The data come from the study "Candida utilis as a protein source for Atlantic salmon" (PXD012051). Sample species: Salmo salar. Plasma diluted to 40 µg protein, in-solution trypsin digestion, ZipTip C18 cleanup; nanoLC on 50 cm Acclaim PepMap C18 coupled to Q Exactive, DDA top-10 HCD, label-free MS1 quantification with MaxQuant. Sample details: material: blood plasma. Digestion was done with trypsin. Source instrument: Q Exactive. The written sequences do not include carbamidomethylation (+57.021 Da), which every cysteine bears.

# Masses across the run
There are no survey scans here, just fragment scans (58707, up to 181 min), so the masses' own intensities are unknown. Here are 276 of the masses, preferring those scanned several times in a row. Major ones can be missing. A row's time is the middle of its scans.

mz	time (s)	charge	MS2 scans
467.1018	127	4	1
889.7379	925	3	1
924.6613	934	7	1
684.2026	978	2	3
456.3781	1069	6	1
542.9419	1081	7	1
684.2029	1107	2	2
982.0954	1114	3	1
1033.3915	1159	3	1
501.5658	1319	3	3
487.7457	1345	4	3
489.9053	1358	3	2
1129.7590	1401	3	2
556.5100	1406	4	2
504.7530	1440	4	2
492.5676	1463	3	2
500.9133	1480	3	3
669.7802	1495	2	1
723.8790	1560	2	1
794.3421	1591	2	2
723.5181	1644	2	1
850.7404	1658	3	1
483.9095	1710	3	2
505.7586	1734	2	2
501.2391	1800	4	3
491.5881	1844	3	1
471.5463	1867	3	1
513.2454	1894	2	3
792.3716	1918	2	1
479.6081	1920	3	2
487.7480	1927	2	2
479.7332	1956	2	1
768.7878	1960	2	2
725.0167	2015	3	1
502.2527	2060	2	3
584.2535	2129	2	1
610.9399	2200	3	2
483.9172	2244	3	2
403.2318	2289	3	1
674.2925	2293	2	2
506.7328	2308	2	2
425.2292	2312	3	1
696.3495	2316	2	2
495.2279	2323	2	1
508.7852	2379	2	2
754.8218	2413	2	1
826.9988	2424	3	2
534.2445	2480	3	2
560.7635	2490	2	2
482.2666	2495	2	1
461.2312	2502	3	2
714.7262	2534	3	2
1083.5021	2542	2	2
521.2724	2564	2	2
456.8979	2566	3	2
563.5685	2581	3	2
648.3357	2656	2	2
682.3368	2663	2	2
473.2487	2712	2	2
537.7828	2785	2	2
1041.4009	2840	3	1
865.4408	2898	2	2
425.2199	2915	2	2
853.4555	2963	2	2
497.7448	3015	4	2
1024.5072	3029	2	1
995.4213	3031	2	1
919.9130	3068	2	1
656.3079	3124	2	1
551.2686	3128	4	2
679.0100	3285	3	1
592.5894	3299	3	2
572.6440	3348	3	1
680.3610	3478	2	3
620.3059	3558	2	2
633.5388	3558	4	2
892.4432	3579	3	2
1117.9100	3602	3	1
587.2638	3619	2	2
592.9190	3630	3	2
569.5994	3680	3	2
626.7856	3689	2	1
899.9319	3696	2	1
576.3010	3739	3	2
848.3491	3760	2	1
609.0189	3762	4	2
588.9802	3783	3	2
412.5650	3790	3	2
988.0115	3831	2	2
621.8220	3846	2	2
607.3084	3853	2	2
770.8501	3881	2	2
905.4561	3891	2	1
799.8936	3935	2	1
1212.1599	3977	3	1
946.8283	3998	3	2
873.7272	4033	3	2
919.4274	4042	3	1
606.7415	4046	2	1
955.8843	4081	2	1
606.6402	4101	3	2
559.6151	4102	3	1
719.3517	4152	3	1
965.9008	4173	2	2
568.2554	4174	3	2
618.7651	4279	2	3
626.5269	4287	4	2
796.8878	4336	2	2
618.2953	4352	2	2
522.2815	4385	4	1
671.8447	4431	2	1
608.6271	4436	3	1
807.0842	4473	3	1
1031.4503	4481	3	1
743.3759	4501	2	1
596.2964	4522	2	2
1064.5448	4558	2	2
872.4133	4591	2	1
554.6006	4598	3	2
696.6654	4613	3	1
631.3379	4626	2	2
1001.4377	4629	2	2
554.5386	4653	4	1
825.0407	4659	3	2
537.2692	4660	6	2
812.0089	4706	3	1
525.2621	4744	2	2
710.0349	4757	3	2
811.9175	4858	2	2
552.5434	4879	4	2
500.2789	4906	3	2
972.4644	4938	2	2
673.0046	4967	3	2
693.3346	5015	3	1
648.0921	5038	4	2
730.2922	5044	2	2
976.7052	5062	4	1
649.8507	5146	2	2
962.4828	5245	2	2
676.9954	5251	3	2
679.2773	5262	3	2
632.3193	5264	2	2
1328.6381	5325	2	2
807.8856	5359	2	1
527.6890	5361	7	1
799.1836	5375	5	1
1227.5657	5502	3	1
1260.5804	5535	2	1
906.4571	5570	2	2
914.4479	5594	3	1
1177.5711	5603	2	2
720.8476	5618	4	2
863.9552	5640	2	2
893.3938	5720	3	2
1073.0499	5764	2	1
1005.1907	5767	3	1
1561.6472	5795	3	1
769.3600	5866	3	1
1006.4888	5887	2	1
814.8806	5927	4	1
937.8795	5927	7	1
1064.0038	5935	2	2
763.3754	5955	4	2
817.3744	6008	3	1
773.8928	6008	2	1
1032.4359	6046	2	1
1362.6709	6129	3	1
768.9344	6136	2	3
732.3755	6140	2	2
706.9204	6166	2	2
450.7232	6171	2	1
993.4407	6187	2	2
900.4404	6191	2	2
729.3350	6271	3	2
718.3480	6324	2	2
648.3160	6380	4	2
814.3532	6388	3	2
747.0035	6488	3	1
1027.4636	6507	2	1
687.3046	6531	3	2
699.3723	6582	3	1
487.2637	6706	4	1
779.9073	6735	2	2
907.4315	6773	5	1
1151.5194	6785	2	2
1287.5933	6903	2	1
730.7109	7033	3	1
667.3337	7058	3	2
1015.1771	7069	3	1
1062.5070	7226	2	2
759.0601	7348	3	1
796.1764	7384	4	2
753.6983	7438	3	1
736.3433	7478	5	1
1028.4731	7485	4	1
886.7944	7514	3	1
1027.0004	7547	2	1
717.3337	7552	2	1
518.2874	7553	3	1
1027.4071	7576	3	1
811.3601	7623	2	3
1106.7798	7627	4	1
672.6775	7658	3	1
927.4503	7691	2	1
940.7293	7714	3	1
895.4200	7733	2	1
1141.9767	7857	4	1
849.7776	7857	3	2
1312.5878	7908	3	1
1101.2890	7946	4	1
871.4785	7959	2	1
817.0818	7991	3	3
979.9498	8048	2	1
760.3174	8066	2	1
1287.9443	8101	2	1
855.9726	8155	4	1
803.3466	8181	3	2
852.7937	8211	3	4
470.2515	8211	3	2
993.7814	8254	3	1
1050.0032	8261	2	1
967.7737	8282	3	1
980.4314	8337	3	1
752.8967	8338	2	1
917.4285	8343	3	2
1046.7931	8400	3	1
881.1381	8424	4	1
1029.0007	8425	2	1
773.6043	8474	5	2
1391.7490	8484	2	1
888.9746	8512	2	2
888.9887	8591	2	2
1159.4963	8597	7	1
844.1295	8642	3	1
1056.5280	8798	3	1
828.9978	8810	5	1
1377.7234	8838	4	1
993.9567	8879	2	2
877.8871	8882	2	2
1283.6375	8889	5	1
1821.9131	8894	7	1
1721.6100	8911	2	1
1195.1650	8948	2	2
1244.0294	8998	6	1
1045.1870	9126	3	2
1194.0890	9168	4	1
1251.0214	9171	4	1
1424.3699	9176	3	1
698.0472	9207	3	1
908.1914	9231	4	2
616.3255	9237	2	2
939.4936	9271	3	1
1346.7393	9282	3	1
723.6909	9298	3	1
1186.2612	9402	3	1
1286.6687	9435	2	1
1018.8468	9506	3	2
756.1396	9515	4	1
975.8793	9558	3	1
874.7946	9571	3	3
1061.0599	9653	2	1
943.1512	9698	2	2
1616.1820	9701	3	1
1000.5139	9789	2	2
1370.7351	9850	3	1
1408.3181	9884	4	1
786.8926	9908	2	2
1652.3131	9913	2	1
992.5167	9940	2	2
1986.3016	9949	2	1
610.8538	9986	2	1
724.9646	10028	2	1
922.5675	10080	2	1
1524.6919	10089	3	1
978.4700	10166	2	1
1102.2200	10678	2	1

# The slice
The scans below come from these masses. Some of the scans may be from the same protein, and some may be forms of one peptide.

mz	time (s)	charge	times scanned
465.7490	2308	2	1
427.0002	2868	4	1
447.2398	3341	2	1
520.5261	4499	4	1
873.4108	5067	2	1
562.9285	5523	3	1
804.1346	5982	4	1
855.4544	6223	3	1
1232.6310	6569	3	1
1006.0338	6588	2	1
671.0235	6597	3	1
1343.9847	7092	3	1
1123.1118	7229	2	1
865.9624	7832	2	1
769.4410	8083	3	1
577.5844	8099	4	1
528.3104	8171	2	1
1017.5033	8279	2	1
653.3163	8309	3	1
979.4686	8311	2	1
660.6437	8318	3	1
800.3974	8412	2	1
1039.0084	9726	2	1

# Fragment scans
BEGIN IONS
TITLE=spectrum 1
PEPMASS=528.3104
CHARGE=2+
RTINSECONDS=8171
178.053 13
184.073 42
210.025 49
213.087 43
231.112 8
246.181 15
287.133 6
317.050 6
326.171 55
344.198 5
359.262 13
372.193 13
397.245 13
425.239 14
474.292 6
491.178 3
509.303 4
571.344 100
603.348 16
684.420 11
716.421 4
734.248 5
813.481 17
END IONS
Peaks accounted for: 231.112 a2, 246.181 y2, 326.171 int. LPD, 344.198 a3, 359.262 y3, 372.193 b3, 425.239 int. PDIV, 474.292 y4, 571.344 y5, 684.420 y6
Interpretation: (-17.03)-QFLLPDIVK (firm, 99%)
Source protein: Complement C3 (LOC106569365, A0A1S3LZ12)

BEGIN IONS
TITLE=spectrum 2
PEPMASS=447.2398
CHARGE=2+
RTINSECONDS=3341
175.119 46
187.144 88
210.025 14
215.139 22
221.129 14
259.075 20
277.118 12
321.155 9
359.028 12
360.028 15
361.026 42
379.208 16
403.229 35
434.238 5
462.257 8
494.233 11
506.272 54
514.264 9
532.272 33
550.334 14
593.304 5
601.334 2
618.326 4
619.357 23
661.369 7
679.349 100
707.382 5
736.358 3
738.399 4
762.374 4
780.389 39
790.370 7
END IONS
Peaks accounted for: 175.119 y1, 187.144 a2, 215.139 b2, 277.118 int. FE, 403.229 y3, 514.264 y4-H2O, 532.272 y4, 762.374 y6-H2O, 780.389 y6
Interpretation: LTFEVER (firm, 99%)
Source protein: Protein Z-dependent protease inhibitor (serpina10b, A0A1S3SPJ9)

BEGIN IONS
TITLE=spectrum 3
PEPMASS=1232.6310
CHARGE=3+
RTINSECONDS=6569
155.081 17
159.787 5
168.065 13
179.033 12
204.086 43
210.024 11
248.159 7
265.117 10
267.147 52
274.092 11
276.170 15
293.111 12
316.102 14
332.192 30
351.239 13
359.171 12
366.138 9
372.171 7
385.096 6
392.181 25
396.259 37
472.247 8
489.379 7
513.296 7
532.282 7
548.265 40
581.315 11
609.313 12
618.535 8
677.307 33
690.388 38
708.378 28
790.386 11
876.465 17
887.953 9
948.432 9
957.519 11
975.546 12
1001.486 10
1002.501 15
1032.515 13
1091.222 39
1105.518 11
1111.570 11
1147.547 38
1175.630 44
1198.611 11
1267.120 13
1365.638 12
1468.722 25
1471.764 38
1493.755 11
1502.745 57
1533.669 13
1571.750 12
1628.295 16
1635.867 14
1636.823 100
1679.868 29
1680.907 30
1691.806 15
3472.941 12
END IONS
Peaks accounted for: 267.147 a2, 332.192 y3, 396.259 int. KPGL, 548.265 y5, 677.307 y6, 690.388 b6, 790.386 y7, 1001.486 y19-H2O^2+, 1032.515 y9, 1147.547 y10, 1471.764 y13, 1493.755 y27-H2O^2+, 1502.745 y27^2+
Interpretation: FFKPGLPFN(+0.98)LHVYLTDTSGSPVKDIEIESEGQK isolated at M+2 (fair, 80%) or FFKPGLPFNLHVYLTDTSGSPVKDIEIESEGQK isolated at M+3 (speculative, 10%)
Deamidation and a 13C precursor both add about 1 Da.
Source protein: Complement C3 (LOC106569365, A0A1S3LZ12)

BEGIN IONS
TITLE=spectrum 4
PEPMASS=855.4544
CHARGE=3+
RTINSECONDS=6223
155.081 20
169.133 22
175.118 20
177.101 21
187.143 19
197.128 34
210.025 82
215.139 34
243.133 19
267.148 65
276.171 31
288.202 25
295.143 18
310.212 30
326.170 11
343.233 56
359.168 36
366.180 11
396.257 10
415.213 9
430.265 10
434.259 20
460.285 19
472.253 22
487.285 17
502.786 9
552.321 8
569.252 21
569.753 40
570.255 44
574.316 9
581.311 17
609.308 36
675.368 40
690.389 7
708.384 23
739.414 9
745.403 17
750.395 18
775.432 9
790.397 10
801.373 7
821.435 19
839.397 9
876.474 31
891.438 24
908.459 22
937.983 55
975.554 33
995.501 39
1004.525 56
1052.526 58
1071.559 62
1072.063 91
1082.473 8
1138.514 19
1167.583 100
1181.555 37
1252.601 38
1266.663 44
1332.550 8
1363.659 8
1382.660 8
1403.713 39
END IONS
Peaks accounted for: 267.148 a2, 295.143 b2, 343.233 y3, 359.168 int. PFN, 396.257 int. KPGL, 430.265 y4, 472.253 int. LPFN, 487.285 y5, 574.316 y6, 609.308 int. PFNLH, 675.368 y7, 690.389 b6, 708.384 int. PFNLHV, 750.395 y14-NH3^2+, 790.397 y8, 891.438 y9, 937.983 y17^2+, 1004.525 y10, 1071.559 y20^2+, 1072.063 y20^2+ 13C, 1167.583 y11, 1266.663 y12, 1403.713 y13
Interpretation: FFKPGLPFNLHVYLTDTSGSPVK (firm, 99%)
Source protein: Complement C3 (LOC106569365, A0A1S3LZ12)
Probable co-eluting peptide: LTLEAEGSSASSAATVSK, 2+, precursor 854.93. Ions: 215.139 b2, 434.259 y4, 821.435 y9, 908.459 y10, 995.501 y11, 1181.555 y13, 1252.601 y14

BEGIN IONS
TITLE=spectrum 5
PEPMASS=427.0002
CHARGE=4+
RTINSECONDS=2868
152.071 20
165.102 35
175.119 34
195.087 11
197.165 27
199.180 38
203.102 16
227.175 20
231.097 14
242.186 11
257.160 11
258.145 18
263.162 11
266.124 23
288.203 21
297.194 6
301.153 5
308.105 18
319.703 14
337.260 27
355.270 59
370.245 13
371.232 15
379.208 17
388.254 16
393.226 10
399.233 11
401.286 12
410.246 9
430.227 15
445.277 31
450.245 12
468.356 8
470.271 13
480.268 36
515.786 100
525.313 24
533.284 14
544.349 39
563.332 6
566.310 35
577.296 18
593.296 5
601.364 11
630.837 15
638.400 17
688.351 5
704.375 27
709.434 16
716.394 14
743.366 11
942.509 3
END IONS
Peaks accounted for: 242.186 b2, 263.162 y4^2+, 319.703 y5^2+, 337.260 b3-H2O, 355.270 b3, 370.245 y3-H2O, 371.232 y3-NH3, 379.208 int. LHQ, 388.254 y3, 450.245 int. QALH, 468.356 b4, 525.313 y4, 533.284 y9^2+, 638.400 y5, 709.434 y6
Interpretation: KLILGDNNQALHQLK (firm, 99%)
Source protein: Complement C3 (LOC106569365, A0A1S3LZ12)

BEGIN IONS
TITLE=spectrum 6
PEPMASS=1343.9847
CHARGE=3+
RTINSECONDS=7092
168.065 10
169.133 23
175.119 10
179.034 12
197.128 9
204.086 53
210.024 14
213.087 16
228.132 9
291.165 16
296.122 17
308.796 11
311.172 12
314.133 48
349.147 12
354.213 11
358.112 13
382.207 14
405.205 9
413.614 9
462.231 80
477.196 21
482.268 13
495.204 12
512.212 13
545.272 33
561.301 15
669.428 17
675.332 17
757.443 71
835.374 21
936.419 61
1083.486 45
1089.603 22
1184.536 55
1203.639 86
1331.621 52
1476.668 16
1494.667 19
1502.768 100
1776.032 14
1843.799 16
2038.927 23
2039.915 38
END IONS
Peaks accounted for: 169.133 int. PV-CO, 197.128 int. PV, 213.087 int. PD, 228.132 int. NI, 291.165 y3, 296.122 int. PDT-H2O, 311.172 int. PVGG, 314.133 int. PDT, 382.207 int. PVGGA, 405.205 y4, 462.231 y5, 545.272 int. PVGGAY, 561.301 y6, 669.428 b6, 675.332 y7, 835.374 y8, 936.419 y9, 1083.486 y10, 1089.603 b10, 1184.536 y11, 1203.639 b11, 1331.621 y12, 1476.668 y13-H2O, 1494.667 y13, 2038.927 y19, 2039.915 y19 13C
Interpretation: KVITNIGEAYNPDTGVFTAPVGGAYYFTFTCNVGNSGK (good, 90%)
Source protein: Cerebellin-2 (LOC123727253, A0ABM3CYA5)

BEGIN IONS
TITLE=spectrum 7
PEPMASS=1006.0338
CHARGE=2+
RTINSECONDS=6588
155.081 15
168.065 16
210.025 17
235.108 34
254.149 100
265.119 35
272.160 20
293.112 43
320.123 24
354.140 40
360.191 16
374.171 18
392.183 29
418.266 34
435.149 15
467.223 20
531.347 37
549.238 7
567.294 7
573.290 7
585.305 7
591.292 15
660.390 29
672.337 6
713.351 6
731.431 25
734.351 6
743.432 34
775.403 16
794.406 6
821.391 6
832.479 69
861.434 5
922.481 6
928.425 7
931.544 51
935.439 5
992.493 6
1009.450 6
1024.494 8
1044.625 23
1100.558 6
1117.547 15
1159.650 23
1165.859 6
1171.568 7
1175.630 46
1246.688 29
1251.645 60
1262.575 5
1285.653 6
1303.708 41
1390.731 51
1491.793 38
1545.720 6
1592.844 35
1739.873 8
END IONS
Peaks accounted for: 155.081 b2-H2O, 254.149 b3-H2O, 272.160 b3, 418.266 y4, 531.347 y5, 660.390 y6, 731.431 y7, 832.479 y8, 931.544 y9, 1044.625 y10, 1159.650 y11, 1246.688 y12, 1303.708 y13, 1390.731 y14, 1491.793 y15, 1592.844 y16, 1739.873 y17
Interpretation: ATVFTTSGSDIVTAELTGIK (firm, 99%)
Source protein: Complement C3 (LOC106569365, A0A1S3LZ12)

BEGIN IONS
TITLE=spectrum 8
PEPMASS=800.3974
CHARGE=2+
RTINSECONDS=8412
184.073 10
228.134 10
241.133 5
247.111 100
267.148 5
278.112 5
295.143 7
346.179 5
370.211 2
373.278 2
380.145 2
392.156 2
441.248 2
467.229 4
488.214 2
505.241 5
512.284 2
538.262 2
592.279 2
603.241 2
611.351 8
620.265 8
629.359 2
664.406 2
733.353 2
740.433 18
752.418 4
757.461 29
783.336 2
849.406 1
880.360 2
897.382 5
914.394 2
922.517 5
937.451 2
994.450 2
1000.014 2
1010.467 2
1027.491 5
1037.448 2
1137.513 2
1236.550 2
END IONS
Peaks accounted for: 228.134 int. NI, 247.111 y2, 267.148 a2, 278.112 int. NY, 295.143 b2, 346.179 y3, 392.156 int. NYN, 505.241 b4-H2O, 620.265 b5-NH3, 783.336 b6-NH3, 897.382 b7-NH3, 914.394 b7, 1010.467 b8-NH3, 1027.491 b8
Interpretation: FFIDNYNIVQVPM (good, 90%)
Source protein: Protein Z-dependent protease inhibitor (serpina10b, A0A1S3SPJ9)

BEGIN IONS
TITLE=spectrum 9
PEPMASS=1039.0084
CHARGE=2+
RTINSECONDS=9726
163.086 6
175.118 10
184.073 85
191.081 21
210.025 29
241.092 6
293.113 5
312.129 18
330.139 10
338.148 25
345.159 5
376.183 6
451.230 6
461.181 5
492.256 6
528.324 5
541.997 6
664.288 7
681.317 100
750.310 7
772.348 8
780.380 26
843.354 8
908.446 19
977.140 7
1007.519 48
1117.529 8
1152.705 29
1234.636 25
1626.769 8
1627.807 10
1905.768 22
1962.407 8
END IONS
Peaks accounted for: 163.086 a1, 175.118 y1, 191.081 b1, 338.148 b2, 376.183 int. FID, 451.230 b3, 664.288 y5-NH3, 681.317 y5, 780.380 y6, 843.354 b6, 908.446 y7, 1007.519 y8, 1234.636 y10, 1626.769 y13
Interpretation: (+43.01)-FFIDNYNIVQVPMMFR (good, 90%)
Source protein: Protein Z-dependent protease inhibitor (serpina10b, A0A1S3SPJ9)

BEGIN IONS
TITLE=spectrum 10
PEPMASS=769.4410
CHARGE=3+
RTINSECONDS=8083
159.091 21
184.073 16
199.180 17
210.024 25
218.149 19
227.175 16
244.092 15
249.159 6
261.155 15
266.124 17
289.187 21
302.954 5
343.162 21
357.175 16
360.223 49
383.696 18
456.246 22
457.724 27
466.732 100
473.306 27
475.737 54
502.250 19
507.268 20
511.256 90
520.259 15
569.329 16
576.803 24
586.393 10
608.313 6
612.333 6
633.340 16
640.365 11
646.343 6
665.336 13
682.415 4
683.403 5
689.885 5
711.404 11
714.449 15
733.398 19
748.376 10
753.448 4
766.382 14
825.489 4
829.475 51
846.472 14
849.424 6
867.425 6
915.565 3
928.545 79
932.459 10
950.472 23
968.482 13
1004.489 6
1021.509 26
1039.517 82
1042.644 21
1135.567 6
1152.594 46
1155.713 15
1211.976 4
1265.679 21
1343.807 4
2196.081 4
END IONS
Peaks accounted for: 199.180 int. IL-CO, 218.149 y2, 227.175 int. IL, 244.092 int. DQ, 266.124 b2, 289.187 y3, 343.162 int. VDQ, 357.175 int. DQI, 360.223 y4, 383.696 b7^2+, 456.246 int. IVDQ, 473.306 y5, 475.737 b9-H2O^2+, 507.268 b4, 511.256 b10-H2O^2+, 520.259 b10^2+, 576.803 b11^2+, 586.393 y6, 608.313 b5, 633.340 b12^2+, 665.336 b6, 689.885 b13^2+, 714.449 y7, 748.376 b7-H2O, 766.382 b7, 829.475 y8, 849.424 b8-H2O, 867.425 b8, 928.545 y9, 950.472 b9-H2O, 968.482 b9, 1021.509 b10-H2O, 1039.517 b10, 1135.567 b11-NH3, 1152.594 b11, 1265.679 b12
Interpretation: HQLQTGTTTAILIVDQIIAAAK (firm, 99%)
Source protein: Complement C3 (LOC106569365, A0A1S3LZ12)

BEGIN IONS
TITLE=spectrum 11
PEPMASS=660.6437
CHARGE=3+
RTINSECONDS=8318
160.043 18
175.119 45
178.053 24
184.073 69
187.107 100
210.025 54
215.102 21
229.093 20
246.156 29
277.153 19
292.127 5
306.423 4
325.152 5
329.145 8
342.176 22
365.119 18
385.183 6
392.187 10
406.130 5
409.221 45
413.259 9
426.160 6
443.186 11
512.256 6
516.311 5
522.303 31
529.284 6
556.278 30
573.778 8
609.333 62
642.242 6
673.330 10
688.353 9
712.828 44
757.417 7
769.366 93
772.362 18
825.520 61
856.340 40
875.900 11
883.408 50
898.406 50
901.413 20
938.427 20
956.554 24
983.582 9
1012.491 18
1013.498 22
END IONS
Peaks accounted for: 175.119 y1, 187.107 a2, 215.102 b2, 229.093 int. NN, 246.156 y2, 277.153 int. IY, 329.145 b3, 342.176 int. NNI, 385.183 y6^2+, 392.187 y3-NH3, 409.221 y3, 426.160 b4-NH3, 443.186 b4, 522.303 y4, 556.278 b5, 609.333 y5, 712.828 y11^2+, 769.366 y6, 856.340 b7, 883.408 y14^2+, 898.406 y7
Interpretation: DVNNIYDILECSLYAR + a sodium ion in place of a proton (+21.982 Da) (site open) (good, 90%)
Source protein: Complement C3 (LOC106569365, A0A1S3LZ12)

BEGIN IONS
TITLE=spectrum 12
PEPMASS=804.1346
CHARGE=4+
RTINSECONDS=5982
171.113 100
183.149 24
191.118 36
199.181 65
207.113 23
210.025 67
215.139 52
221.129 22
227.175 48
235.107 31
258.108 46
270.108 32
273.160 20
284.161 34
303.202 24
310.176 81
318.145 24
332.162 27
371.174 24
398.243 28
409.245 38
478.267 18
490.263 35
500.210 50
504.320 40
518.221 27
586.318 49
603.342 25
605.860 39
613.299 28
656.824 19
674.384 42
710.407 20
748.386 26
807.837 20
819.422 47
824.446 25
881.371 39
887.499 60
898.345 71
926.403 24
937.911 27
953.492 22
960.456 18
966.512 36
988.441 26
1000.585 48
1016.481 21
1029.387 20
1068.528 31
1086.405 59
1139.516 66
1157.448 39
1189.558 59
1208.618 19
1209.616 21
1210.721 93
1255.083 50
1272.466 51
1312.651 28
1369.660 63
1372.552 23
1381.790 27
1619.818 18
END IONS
Peaks accounted for: 171.113 b2, 310.176 y2, 332.162 int. SLM, 409.245 y3, 656.824 y11^2+, 710.407 y6, 824.446 y7, 953.492 y8, 1016.481 y17-NH3^2+, 1068.528 y9, 1139.516 y19^2+, 1312.651 y11, 1369.660 y12, 1619.818 y14
Interpretation: VAFSTSLMVNDEHYHLGPFDENTTVVYK (good, 90%)
Source protein: Cerebellin-2 (LOC123727253, A0ABM3CYA5)

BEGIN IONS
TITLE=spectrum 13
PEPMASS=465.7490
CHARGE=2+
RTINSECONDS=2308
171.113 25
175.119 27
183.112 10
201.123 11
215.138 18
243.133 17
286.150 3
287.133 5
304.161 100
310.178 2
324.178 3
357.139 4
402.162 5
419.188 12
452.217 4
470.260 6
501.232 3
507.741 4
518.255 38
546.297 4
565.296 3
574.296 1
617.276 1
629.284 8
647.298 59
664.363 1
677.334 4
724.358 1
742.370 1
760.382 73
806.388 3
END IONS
Peaks accounted for: 171.113 b2, 175.119 y1, 215.138 int. IE-CO, 243.133 int. IE, 286.150 y2-H2O, 287.133 y2-NH3, 304.161 y2, 402.162 y3-NH3, 419.188 y3, 501.232 y4-NH3, 518.255 y4, 629.284 y5-H2O, 647.298 y5, 742.370 y6-H2O, 760.382 y6
Interpretation: AVIEVDER (firm, 99%)
Source protein: Protein Z-dependent protease inhibitor (serpina10b, A0A1S3SPJ9)

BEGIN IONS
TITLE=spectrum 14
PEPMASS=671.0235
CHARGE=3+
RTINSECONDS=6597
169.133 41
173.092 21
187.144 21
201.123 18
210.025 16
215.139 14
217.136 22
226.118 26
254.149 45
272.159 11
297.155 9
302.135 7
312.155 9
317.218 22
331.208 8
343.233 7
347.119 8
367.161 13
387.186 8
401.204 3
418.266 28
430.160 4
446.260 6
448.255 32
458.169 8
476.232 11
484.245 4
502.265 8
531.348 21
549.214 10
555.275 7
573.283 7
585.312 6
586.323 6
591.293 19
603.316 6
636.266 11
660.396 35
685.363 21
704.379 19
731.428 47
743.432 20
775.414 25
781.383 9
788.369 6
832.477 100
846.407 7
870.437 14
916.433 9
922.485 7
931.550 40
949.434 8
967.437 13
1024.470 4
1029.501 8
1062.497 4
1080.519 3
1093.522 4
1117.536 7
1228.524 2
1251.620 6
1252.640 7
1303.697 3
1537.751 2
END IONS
Same neutral mass as scan 7, in a different charge state and at about the same time. Recurring here: scan 7's b3, y4, y5, y6, y7, y8, y9 and y13.
Peaks accounted for: 173.092 b2, 187.144 int. LT-CO, 201.123 y4-NH3^2+, 215.139 int. LT, 254.149 b3-H2O, 272.159 b3, 302.135 int. TAE, 317.218 y3, 347.119 int. SGSD, 401.204 int. VTAE, 418.266 y4, 502.265 b5-H2O, 531.348 y5, 603.316 b6-H2O, 660.396 y6, 731.428 y7, 832.477 y8, 931.550 y9, 949.434 b10-H2O, 967.437 b10, 1080.519 b11, 1303.697 y13
Interpretation: ATVFTTSGSDIVTAELTGIK (firm, 99%)
Source protein: Complement C3 (LOC106569365, A0A1S3LZ12)

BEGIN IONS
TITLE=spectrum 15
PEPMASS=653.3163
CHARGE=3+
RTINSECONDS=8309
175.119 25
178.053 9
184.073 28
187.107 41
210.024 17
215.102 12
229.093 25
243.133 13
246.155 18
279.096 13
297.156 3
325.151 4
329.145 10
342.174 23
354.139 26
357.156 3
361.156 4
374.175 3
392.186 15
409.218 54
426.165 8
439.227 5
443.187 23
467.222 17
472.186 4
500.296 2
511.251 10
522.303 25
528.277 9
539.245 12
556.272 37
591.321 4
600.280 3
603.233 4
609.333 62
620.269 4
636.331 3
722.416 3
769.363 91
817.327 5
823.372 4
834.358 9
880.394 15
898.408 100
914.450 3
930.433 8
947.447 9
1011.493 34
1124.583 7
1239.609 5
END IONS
Against scan 11, the neutral mass is about 21.98 Da lighter. Shared peaks include scan 11's b5, y1, y2, y3, y4, y5, y6 and y7. Moved by the same mass: that scan's b7 to 834.358.
Peaks accounted for: 175.119 y1, 187.107 a2, 215.102 b2, 229.093 int. NN, 243.133 int. LE, 246.155 y2, 279.096 int. YD, 329.145 b3, 342.174 int. NNI, 361.156 int. CSL, 409.218 y3, 426.165 b4-NH3, 443.187 b4, 522.303 y4, 528.277 a5, 539.245 b5-NH3, 556.272 b5, 591.321 y5-H2O, 609.333 y5, 769.363 y6, 817.327 b7-NH3, 834.358 b7, 880.394 y7-H2O, 898.408 y7, 947.447 b8, 1011.493 y8, 1124.583 y9, 1239.609 y10
Interpretation: DVNNIYDILECSLYAR (firm, 99%)
Source protein: Complement C3 (LOC106569365, A0A1S3LZ12)

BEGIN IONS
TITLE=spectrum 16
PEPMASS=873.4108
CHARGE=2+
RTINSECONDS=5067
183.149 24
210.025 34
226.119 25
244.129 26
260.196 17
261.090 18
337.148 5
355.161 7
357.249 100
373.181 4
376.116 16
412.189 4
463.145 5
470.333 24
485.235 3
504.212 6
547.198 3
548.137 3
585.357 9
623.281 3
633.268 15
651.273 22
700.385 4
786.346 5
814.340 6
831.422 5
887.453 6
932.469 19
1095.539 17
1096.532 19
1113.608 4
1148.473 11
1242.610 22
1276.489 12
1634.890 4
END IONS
Peaks accounted for: 244.129 int. DK, 260.196 y2, 261.090 b2, 357.249 y3, 376.116 b3, 463.145 int. TMDD, 470.333 y4, 504.212 b4, 585.357 y5, 623.281 a5, 633.268 b5-H2O, 651.273 b5, 700.385 y6, 786.346 a6, 814.340 b6, 831.422 y7, 932.469 y8, 1095.539 y9, 1242.610 y10, 1276.489 b10
Interpretation: MEDKFYTMDDIPLK (firm, 99%)
Source protein: Protein Z-dependent protease inhibitor (serpina10b, A0A1S3SPJ9)

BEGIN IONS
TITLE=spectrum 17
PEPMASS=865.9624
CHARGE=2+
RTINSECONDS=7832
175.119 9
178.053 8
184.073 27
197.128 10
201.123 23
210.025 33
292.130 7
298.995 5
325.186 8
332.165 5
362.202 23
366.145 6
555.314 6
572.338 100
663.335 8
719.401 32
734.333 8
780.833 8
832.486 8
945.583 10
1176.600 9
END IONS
Peaks accounted for: 201.123 b2, 292.130 int. FSG, 325.186 int. PIN, 332.165 b3, 362.202 y3, 366.145 int. SMF, 555.314 y5-NH3, 572.338 y5, 719.401 y6, 832.486 y7, 945.583 y8
Interpretation: ISMFSGYLLFPINTK (firm, 99%)
Source protein: Cerebellin-2 (LOC123727253, A0ABM3CYA5)

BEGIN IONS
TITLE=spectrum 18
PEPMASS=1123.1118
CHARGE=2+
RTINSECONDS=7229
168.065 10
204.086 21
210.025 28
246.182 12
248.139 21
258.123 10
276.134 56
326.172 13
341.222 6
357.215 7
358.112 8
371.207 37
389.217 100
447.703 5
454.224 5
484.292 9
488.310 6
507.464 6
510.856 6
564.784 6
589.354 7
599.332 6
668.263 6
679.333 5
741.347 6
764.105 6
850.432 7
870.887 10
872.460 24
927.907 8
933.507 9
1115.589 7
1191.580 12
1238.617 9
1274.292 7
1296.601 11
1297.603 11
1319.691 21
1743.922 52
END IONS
Peaks accounted for: 246.182 y2, 248.139 a2, 258.123 b2-H2O, 276.134 b2, 326.172 int. LPD, 357.215 y3-H2O, 371.207 b3-H2O, 389.217 b3, 484.292 b4-H2O, 488.310 y4, 589.354 y5, 872.460 y15^2+, 933.507 y8, 1191.580 y10, 1319.691 y11, 1743.922 y15
Interpretation: QFLLPDIVKEEGTWTLEVK (firm, 99%)
Source protein: Complement C3 (LOC106569365, A0A1S3LZ12)

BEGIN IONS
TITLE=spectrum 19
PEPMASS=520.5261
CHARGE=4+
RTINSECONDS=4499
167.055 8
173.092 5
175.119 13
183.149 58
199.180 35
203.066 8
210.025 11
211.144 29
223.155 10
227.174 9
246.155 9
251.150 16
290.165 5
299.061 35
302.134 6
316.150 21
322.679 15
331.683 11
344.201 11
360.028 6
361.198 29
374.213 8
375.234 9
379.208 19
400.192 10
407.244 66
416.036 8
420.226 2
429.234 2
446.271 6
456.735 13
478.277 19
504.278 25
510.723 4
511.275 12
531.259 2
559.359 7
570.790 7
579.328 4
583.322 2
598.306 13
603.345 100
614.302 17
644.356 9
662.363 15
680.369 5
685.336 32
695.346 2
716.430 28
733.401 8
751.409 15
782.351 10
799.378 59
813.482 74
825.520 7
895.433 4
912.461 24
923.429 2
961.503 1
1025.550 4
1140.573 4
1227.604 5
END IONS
Peaks accounted for: 173.092 int. TA, 175.119 y1, 199.180 int. LL-CO, 203.066 int. SD, 223.155 a2, 227.174 int. LL, 246.155 y2, 251.150 b2, 290.165 b5^2+, 302.134 int. VSD, 316.150 int. SDL, 331.683 b6-H2O^2+, 361.198 b3-H2O, 374.213 y3, 379.208 b3, 400.192 y7^2+, 429.234 int. SDLL, 456.735 y8^2+, 478.277 b4, 504.278 y9-H2O^2+, 511.275 y4, 570.790 y10^2+, 579.328 b5, 598.306 y5, 614.302 y11^2+, 662.363 b6-H2O, 680.369 b6, 685.336 y6, 733.401 b7-H2O, 751.409 b7, 782.351 y7-NH3, 799.378 y7, 895.433 y8-NH3, 912.461 y8, 961.503 y18-H2O^2+, 1025.550 y9, 1140.573 y10, 1227.604 y11
Interpretation: HIQVTTAVSDLLNSSHQAR isolated at M+2 (firm, 99%)
Source protein: Complement C3 (LOC106569365, A0A1S3LZ12)

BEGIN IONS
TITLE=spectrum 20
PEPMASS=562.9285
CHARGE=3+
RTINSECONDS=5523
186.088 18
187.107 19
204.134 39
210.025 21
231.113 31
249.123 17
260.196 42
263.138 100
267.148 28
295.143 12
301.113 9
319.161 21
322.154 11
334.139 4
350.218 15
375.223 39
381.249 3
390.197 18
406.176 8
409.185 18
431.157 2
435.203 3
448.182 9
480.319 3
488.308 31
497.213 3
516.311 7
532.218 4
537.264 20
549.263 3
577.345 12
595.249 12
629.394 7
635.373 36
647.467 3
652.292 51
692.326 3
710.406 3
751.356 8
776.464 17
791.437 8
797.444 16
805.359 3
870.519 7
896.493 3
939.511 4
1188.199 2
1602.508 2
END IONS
Peaks accounted for: 187.107 y2-NH3, 204.134 y2, 267.148 a2, 295.143 b2, 301.113 int. NAD, 319.161 y3, 334.139 int. DFA, 390.197 y4, 409.185 b3, 448.182 int. FNAD, 537.264 y5, 595.249 b5, 652.292 y6, 751.356 y7
Interpretation: FFNADINNVDFADGK (firm, 99%)
Source protein: Protein Z-dependent protease inhibitor (serpina10b, A0A1S3SPJ9)

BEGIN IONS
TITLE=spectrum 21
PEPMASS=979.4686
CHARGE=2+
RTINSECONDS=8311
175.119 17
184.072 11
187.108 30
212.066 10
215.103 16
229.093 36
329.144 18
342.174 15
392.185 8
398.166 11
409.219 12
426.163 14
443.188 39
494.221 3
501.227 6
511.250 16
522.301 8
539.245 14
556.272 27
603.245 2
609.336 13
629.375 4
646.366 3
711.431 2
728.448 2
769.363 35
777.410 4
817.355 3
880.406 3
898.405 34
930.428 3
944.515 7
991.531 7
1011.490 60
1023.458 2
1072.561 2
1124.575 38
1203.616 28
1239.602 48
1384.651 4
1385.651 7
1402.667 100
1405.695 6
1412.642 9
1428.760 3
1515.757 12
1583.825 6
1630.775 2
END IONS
Same neutral mass as scan 15, at another charge and at about the same time. Shared peaks include scan 15's y3, y4, y5, y6, y7, y8, y9 and y10.
Peaks accounted for: 175.119 y1, 187.108 a2, 215.103 b2, 229.093 int. NN, 329.144 b3, 342.174 int. NNI, 409.219 y3, 426.163 b4-NH3, 443.188 b4, 522.301 y4, 539.245 b5-NH3, 556.272 b5, 609.336 y5, 769.363 y6, 898.405 y7, 930.428 b8-NH3, 1011.490 y8, 1124.575 y9, 1239.602 y10, 1384.651 y11-H2O, 1385.651 y11-NH3, 1402.667 y11, 1515.757 y12
Interpretation: DVNNIYDILECSLYAR (firm, 99%)
Source protein: Complement C3 (LOC106569365, A0A1S3LZ12)

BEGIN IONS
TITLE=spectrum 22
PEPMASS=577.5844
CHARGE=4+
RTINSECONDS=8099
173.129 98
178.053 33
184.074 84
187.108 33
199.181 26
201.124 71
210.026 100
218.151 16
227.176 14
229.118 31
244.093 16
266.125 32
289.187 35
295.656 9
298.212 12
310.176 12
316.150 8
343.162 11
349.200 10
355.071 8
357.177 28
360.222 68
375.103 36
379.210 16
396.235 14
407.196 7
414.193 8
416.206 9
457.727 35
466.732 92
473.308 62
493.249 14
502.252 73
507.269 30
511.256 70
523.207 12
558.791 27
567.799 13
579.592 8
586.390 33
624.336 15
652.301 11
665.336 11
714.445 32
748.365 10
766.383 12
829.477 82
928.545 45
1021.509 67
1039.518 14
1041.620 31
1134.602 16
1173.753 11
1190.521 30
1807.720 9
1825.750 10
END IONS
Peaks accounted for: 199.181 int. IL-CO, 201.124 y2-NH3, 218.151 y2, 227.176 int. IL, 244.093 int. DQ, 266.125 b2, 289.187 y3, 295.656 b5-H2O^2+, 298.212 int. AIL, 343.162 int. VDQ, 357.177 int. DQI, 360.222 y4, 379.210 b3, 473.308 y5, 507.269 b4, 511.256 b10-H2O^2+, 567.799 b11-H2O^2+, 586.390 y6, 624.336 b12-H2O^2+, 665.336 b6, 714.445 y7, 748.365 b7-H2O, 766.383 b7, 829.477 y8, 928.545 y9, 1021.509 b10-H2O, 1039.518 b10, 1041.620 y10, 1134.602 b11-H2O
Interpretation: HQLQTGTTTAILIVDQIIAAAK isolated at M+1 (firm, 99%)
Source protein: Complement C3 (LOC106569365, A0A1S3LZ12)

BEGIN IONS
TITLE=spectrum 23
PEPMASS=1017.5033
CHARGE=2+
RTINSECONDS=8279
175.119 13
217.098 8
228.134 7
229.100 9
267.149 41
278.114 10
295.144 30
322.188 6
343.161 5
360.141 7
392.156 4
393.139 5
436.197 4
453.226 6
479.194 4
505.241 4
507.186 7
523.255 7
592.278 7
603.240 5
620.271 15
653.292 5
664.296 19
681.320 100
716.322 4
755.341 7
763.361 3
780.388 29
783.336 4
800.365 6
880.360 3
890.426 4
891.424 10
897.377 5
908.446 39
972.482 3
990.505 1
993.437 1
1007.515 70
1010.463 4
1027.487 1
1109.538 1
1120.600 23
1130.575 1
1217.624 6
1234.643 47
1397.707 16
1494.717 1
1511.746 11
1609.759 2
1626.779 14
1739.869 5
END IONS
Relative to scan 9, this peptide measures about 43.01 Da lighter. The peaks in common include that scan's y1, y5, y6, y7, y8, y10 and y13. Shifted by that mass: that scan's b2 to 295.144.
Peaks accounted for: 175.119 y1, 228.134 int. NI, 229.100 int. PM, 267.149 a2, 278.114 int. NY, 295.144 b2, 322.188 y2, 343.161 int. IDN, 360.141 int. PMM, 392.156 int. NYN, 393.139 int. DNY, 436.197 y3-NH3, 453.226 y3, 505.241 b4-H2O, 507.186 int. DNYN, 523.255 b4, 620.271 b5-NH3, 664.296 y5-NH3, 681.320 y5, 763.361 y6-NH3, 780.388 y6, 783.336 b6-NH3, 800.365 b6, 891.424 y7-NH3, 897.377 b7-NH3, 908.446 y7, 1007.515 y8, 1010.463 b8-NH3, 1027.487 b8, 1109.538 b9-NH3, 1120.600 y9, 1217.624 y10-NH3, 1234.643 y10, 1397.707 y11, 1494.717 y12-NH3, 1511.746 y12, 1609.759 y13-NH3, 1626.779 y13, 1739.869 y14
Interpretation: FFIDNYNIVQVPMMFR (firm, 99%)
Source protein: Protein Z-dependent protease inhibitor (serpina10b, A0A1S3SPJ9)

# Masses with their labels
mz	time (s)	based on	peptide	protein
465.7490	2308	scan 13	AVIEVDER	serpina10b
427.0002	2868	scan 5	KLILGDNNQALHQLK	Complement C3 (A0A1S3LZ12)
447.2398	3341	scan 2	LTFEVER	serpina10b
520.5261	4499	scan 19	HIQVTTAVSDLLNSSHQAR isolated at M+2	Complement C3 (A0A1S3LZ12)
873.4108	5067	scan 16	MEDKFYTMDDIPLK	serpina10b
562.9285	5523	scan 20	FFNADINNVDFADGK	serpina10b
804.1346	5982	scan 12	VAFSTSLMVNDEHYHLGPFDENTTVVYK	Cerebellin-2 (A0ABM3CYA5)
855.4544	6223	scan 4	FFKPGLPFNLHVYLTDTSGSPVK	Complement C3 (A0A1S3LZ12)
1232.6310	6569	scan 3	FFKPGLPFN(+0.98)LHVYLTDTSGSPVKDIEIESEGQK isolated at M+2 (uncertain)	Complement C3 (A0A1S3LZ12)
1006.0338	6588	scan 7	ATVFTTSGSDIVTAELTGIK	Complement C3 (A0A1S3LZ12)
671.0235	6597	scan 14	ATVFTTSGSDIVTAELTGIK	Complement C3 (A0A1S3LZ12)
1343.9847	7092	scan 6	KVITNIGEAYNPDTGVFTAPVGGAYYFTFTCNVGNSGK	Cerebellin-2 (A0ABM3CYA5)
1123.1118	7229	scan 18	QFLLPDIVKEEGTWTLEVK	Complement C3 (A0A1S3LZ12)
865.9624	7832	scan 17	ISMFSGYLLFPINTK	Cerebellin-2 (A0ABM3CYA5)
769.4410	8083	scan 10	HQLQTGTTTAILIVDQIIAAAK	Complement C3 (A0A1S3LZ12)
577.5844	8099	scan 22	HQLQTGTTTAILIVDQIIAAAK isolated at M+1	Complement C3 (A0A1S3LZ12)
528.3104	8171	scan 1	(-17.03)-QFLLPDIVK	Complement C3 (A0A1S3LZ12)
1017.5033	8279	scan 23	FFIDNYNIVQVPMMFR	serpina10b
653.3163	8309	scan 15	DVNNIYDILECSLYAR	Complement C3 (A0A1S3LZ12)
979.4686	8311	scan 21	DVNNIYDILECSLYAR	Complement C3 (A0A1S3LZ12)
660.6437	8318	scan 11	DVNNIYDILECSLYAR with a sodium ion in place of a proton (+21.982 Da) (unlocalised)	Complement C3 (A0A1S3LZ12)
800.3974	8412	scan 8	FFIDNYNIVQVPM	serpina10b
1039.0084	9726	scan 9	(+43.01)-FFIDNYNIVQVPMMFR	serpina10b

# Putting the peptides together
- Scans 1, 3, 4, 5, 7, 10, 11, 14, 15, 18, 19, 21 and 22: 9 peptides of Complement C3 (LOC106569365, A0A1S3LZ12). These scans cover residues 69-83, 184-202, 284-341, 357-389 and 412-430 of its 1642 residues.
- Scans 2, 8, 9, 13, 16, 20 and 23: 6 peptides of Protein Z-dependent protease inhibitor (serpina10b, A0A1S3SPJ9). These scans cover residues 128-134, 143-157, 214-243 and 344-351 of its 402 residues.
- Scans 6, 12 and 17: 3 peptides of Cerebellin-2 (LOC123727253, A0ABM3CYA5). These scans cover residues 91-156 and 215-229 of its 229 residues.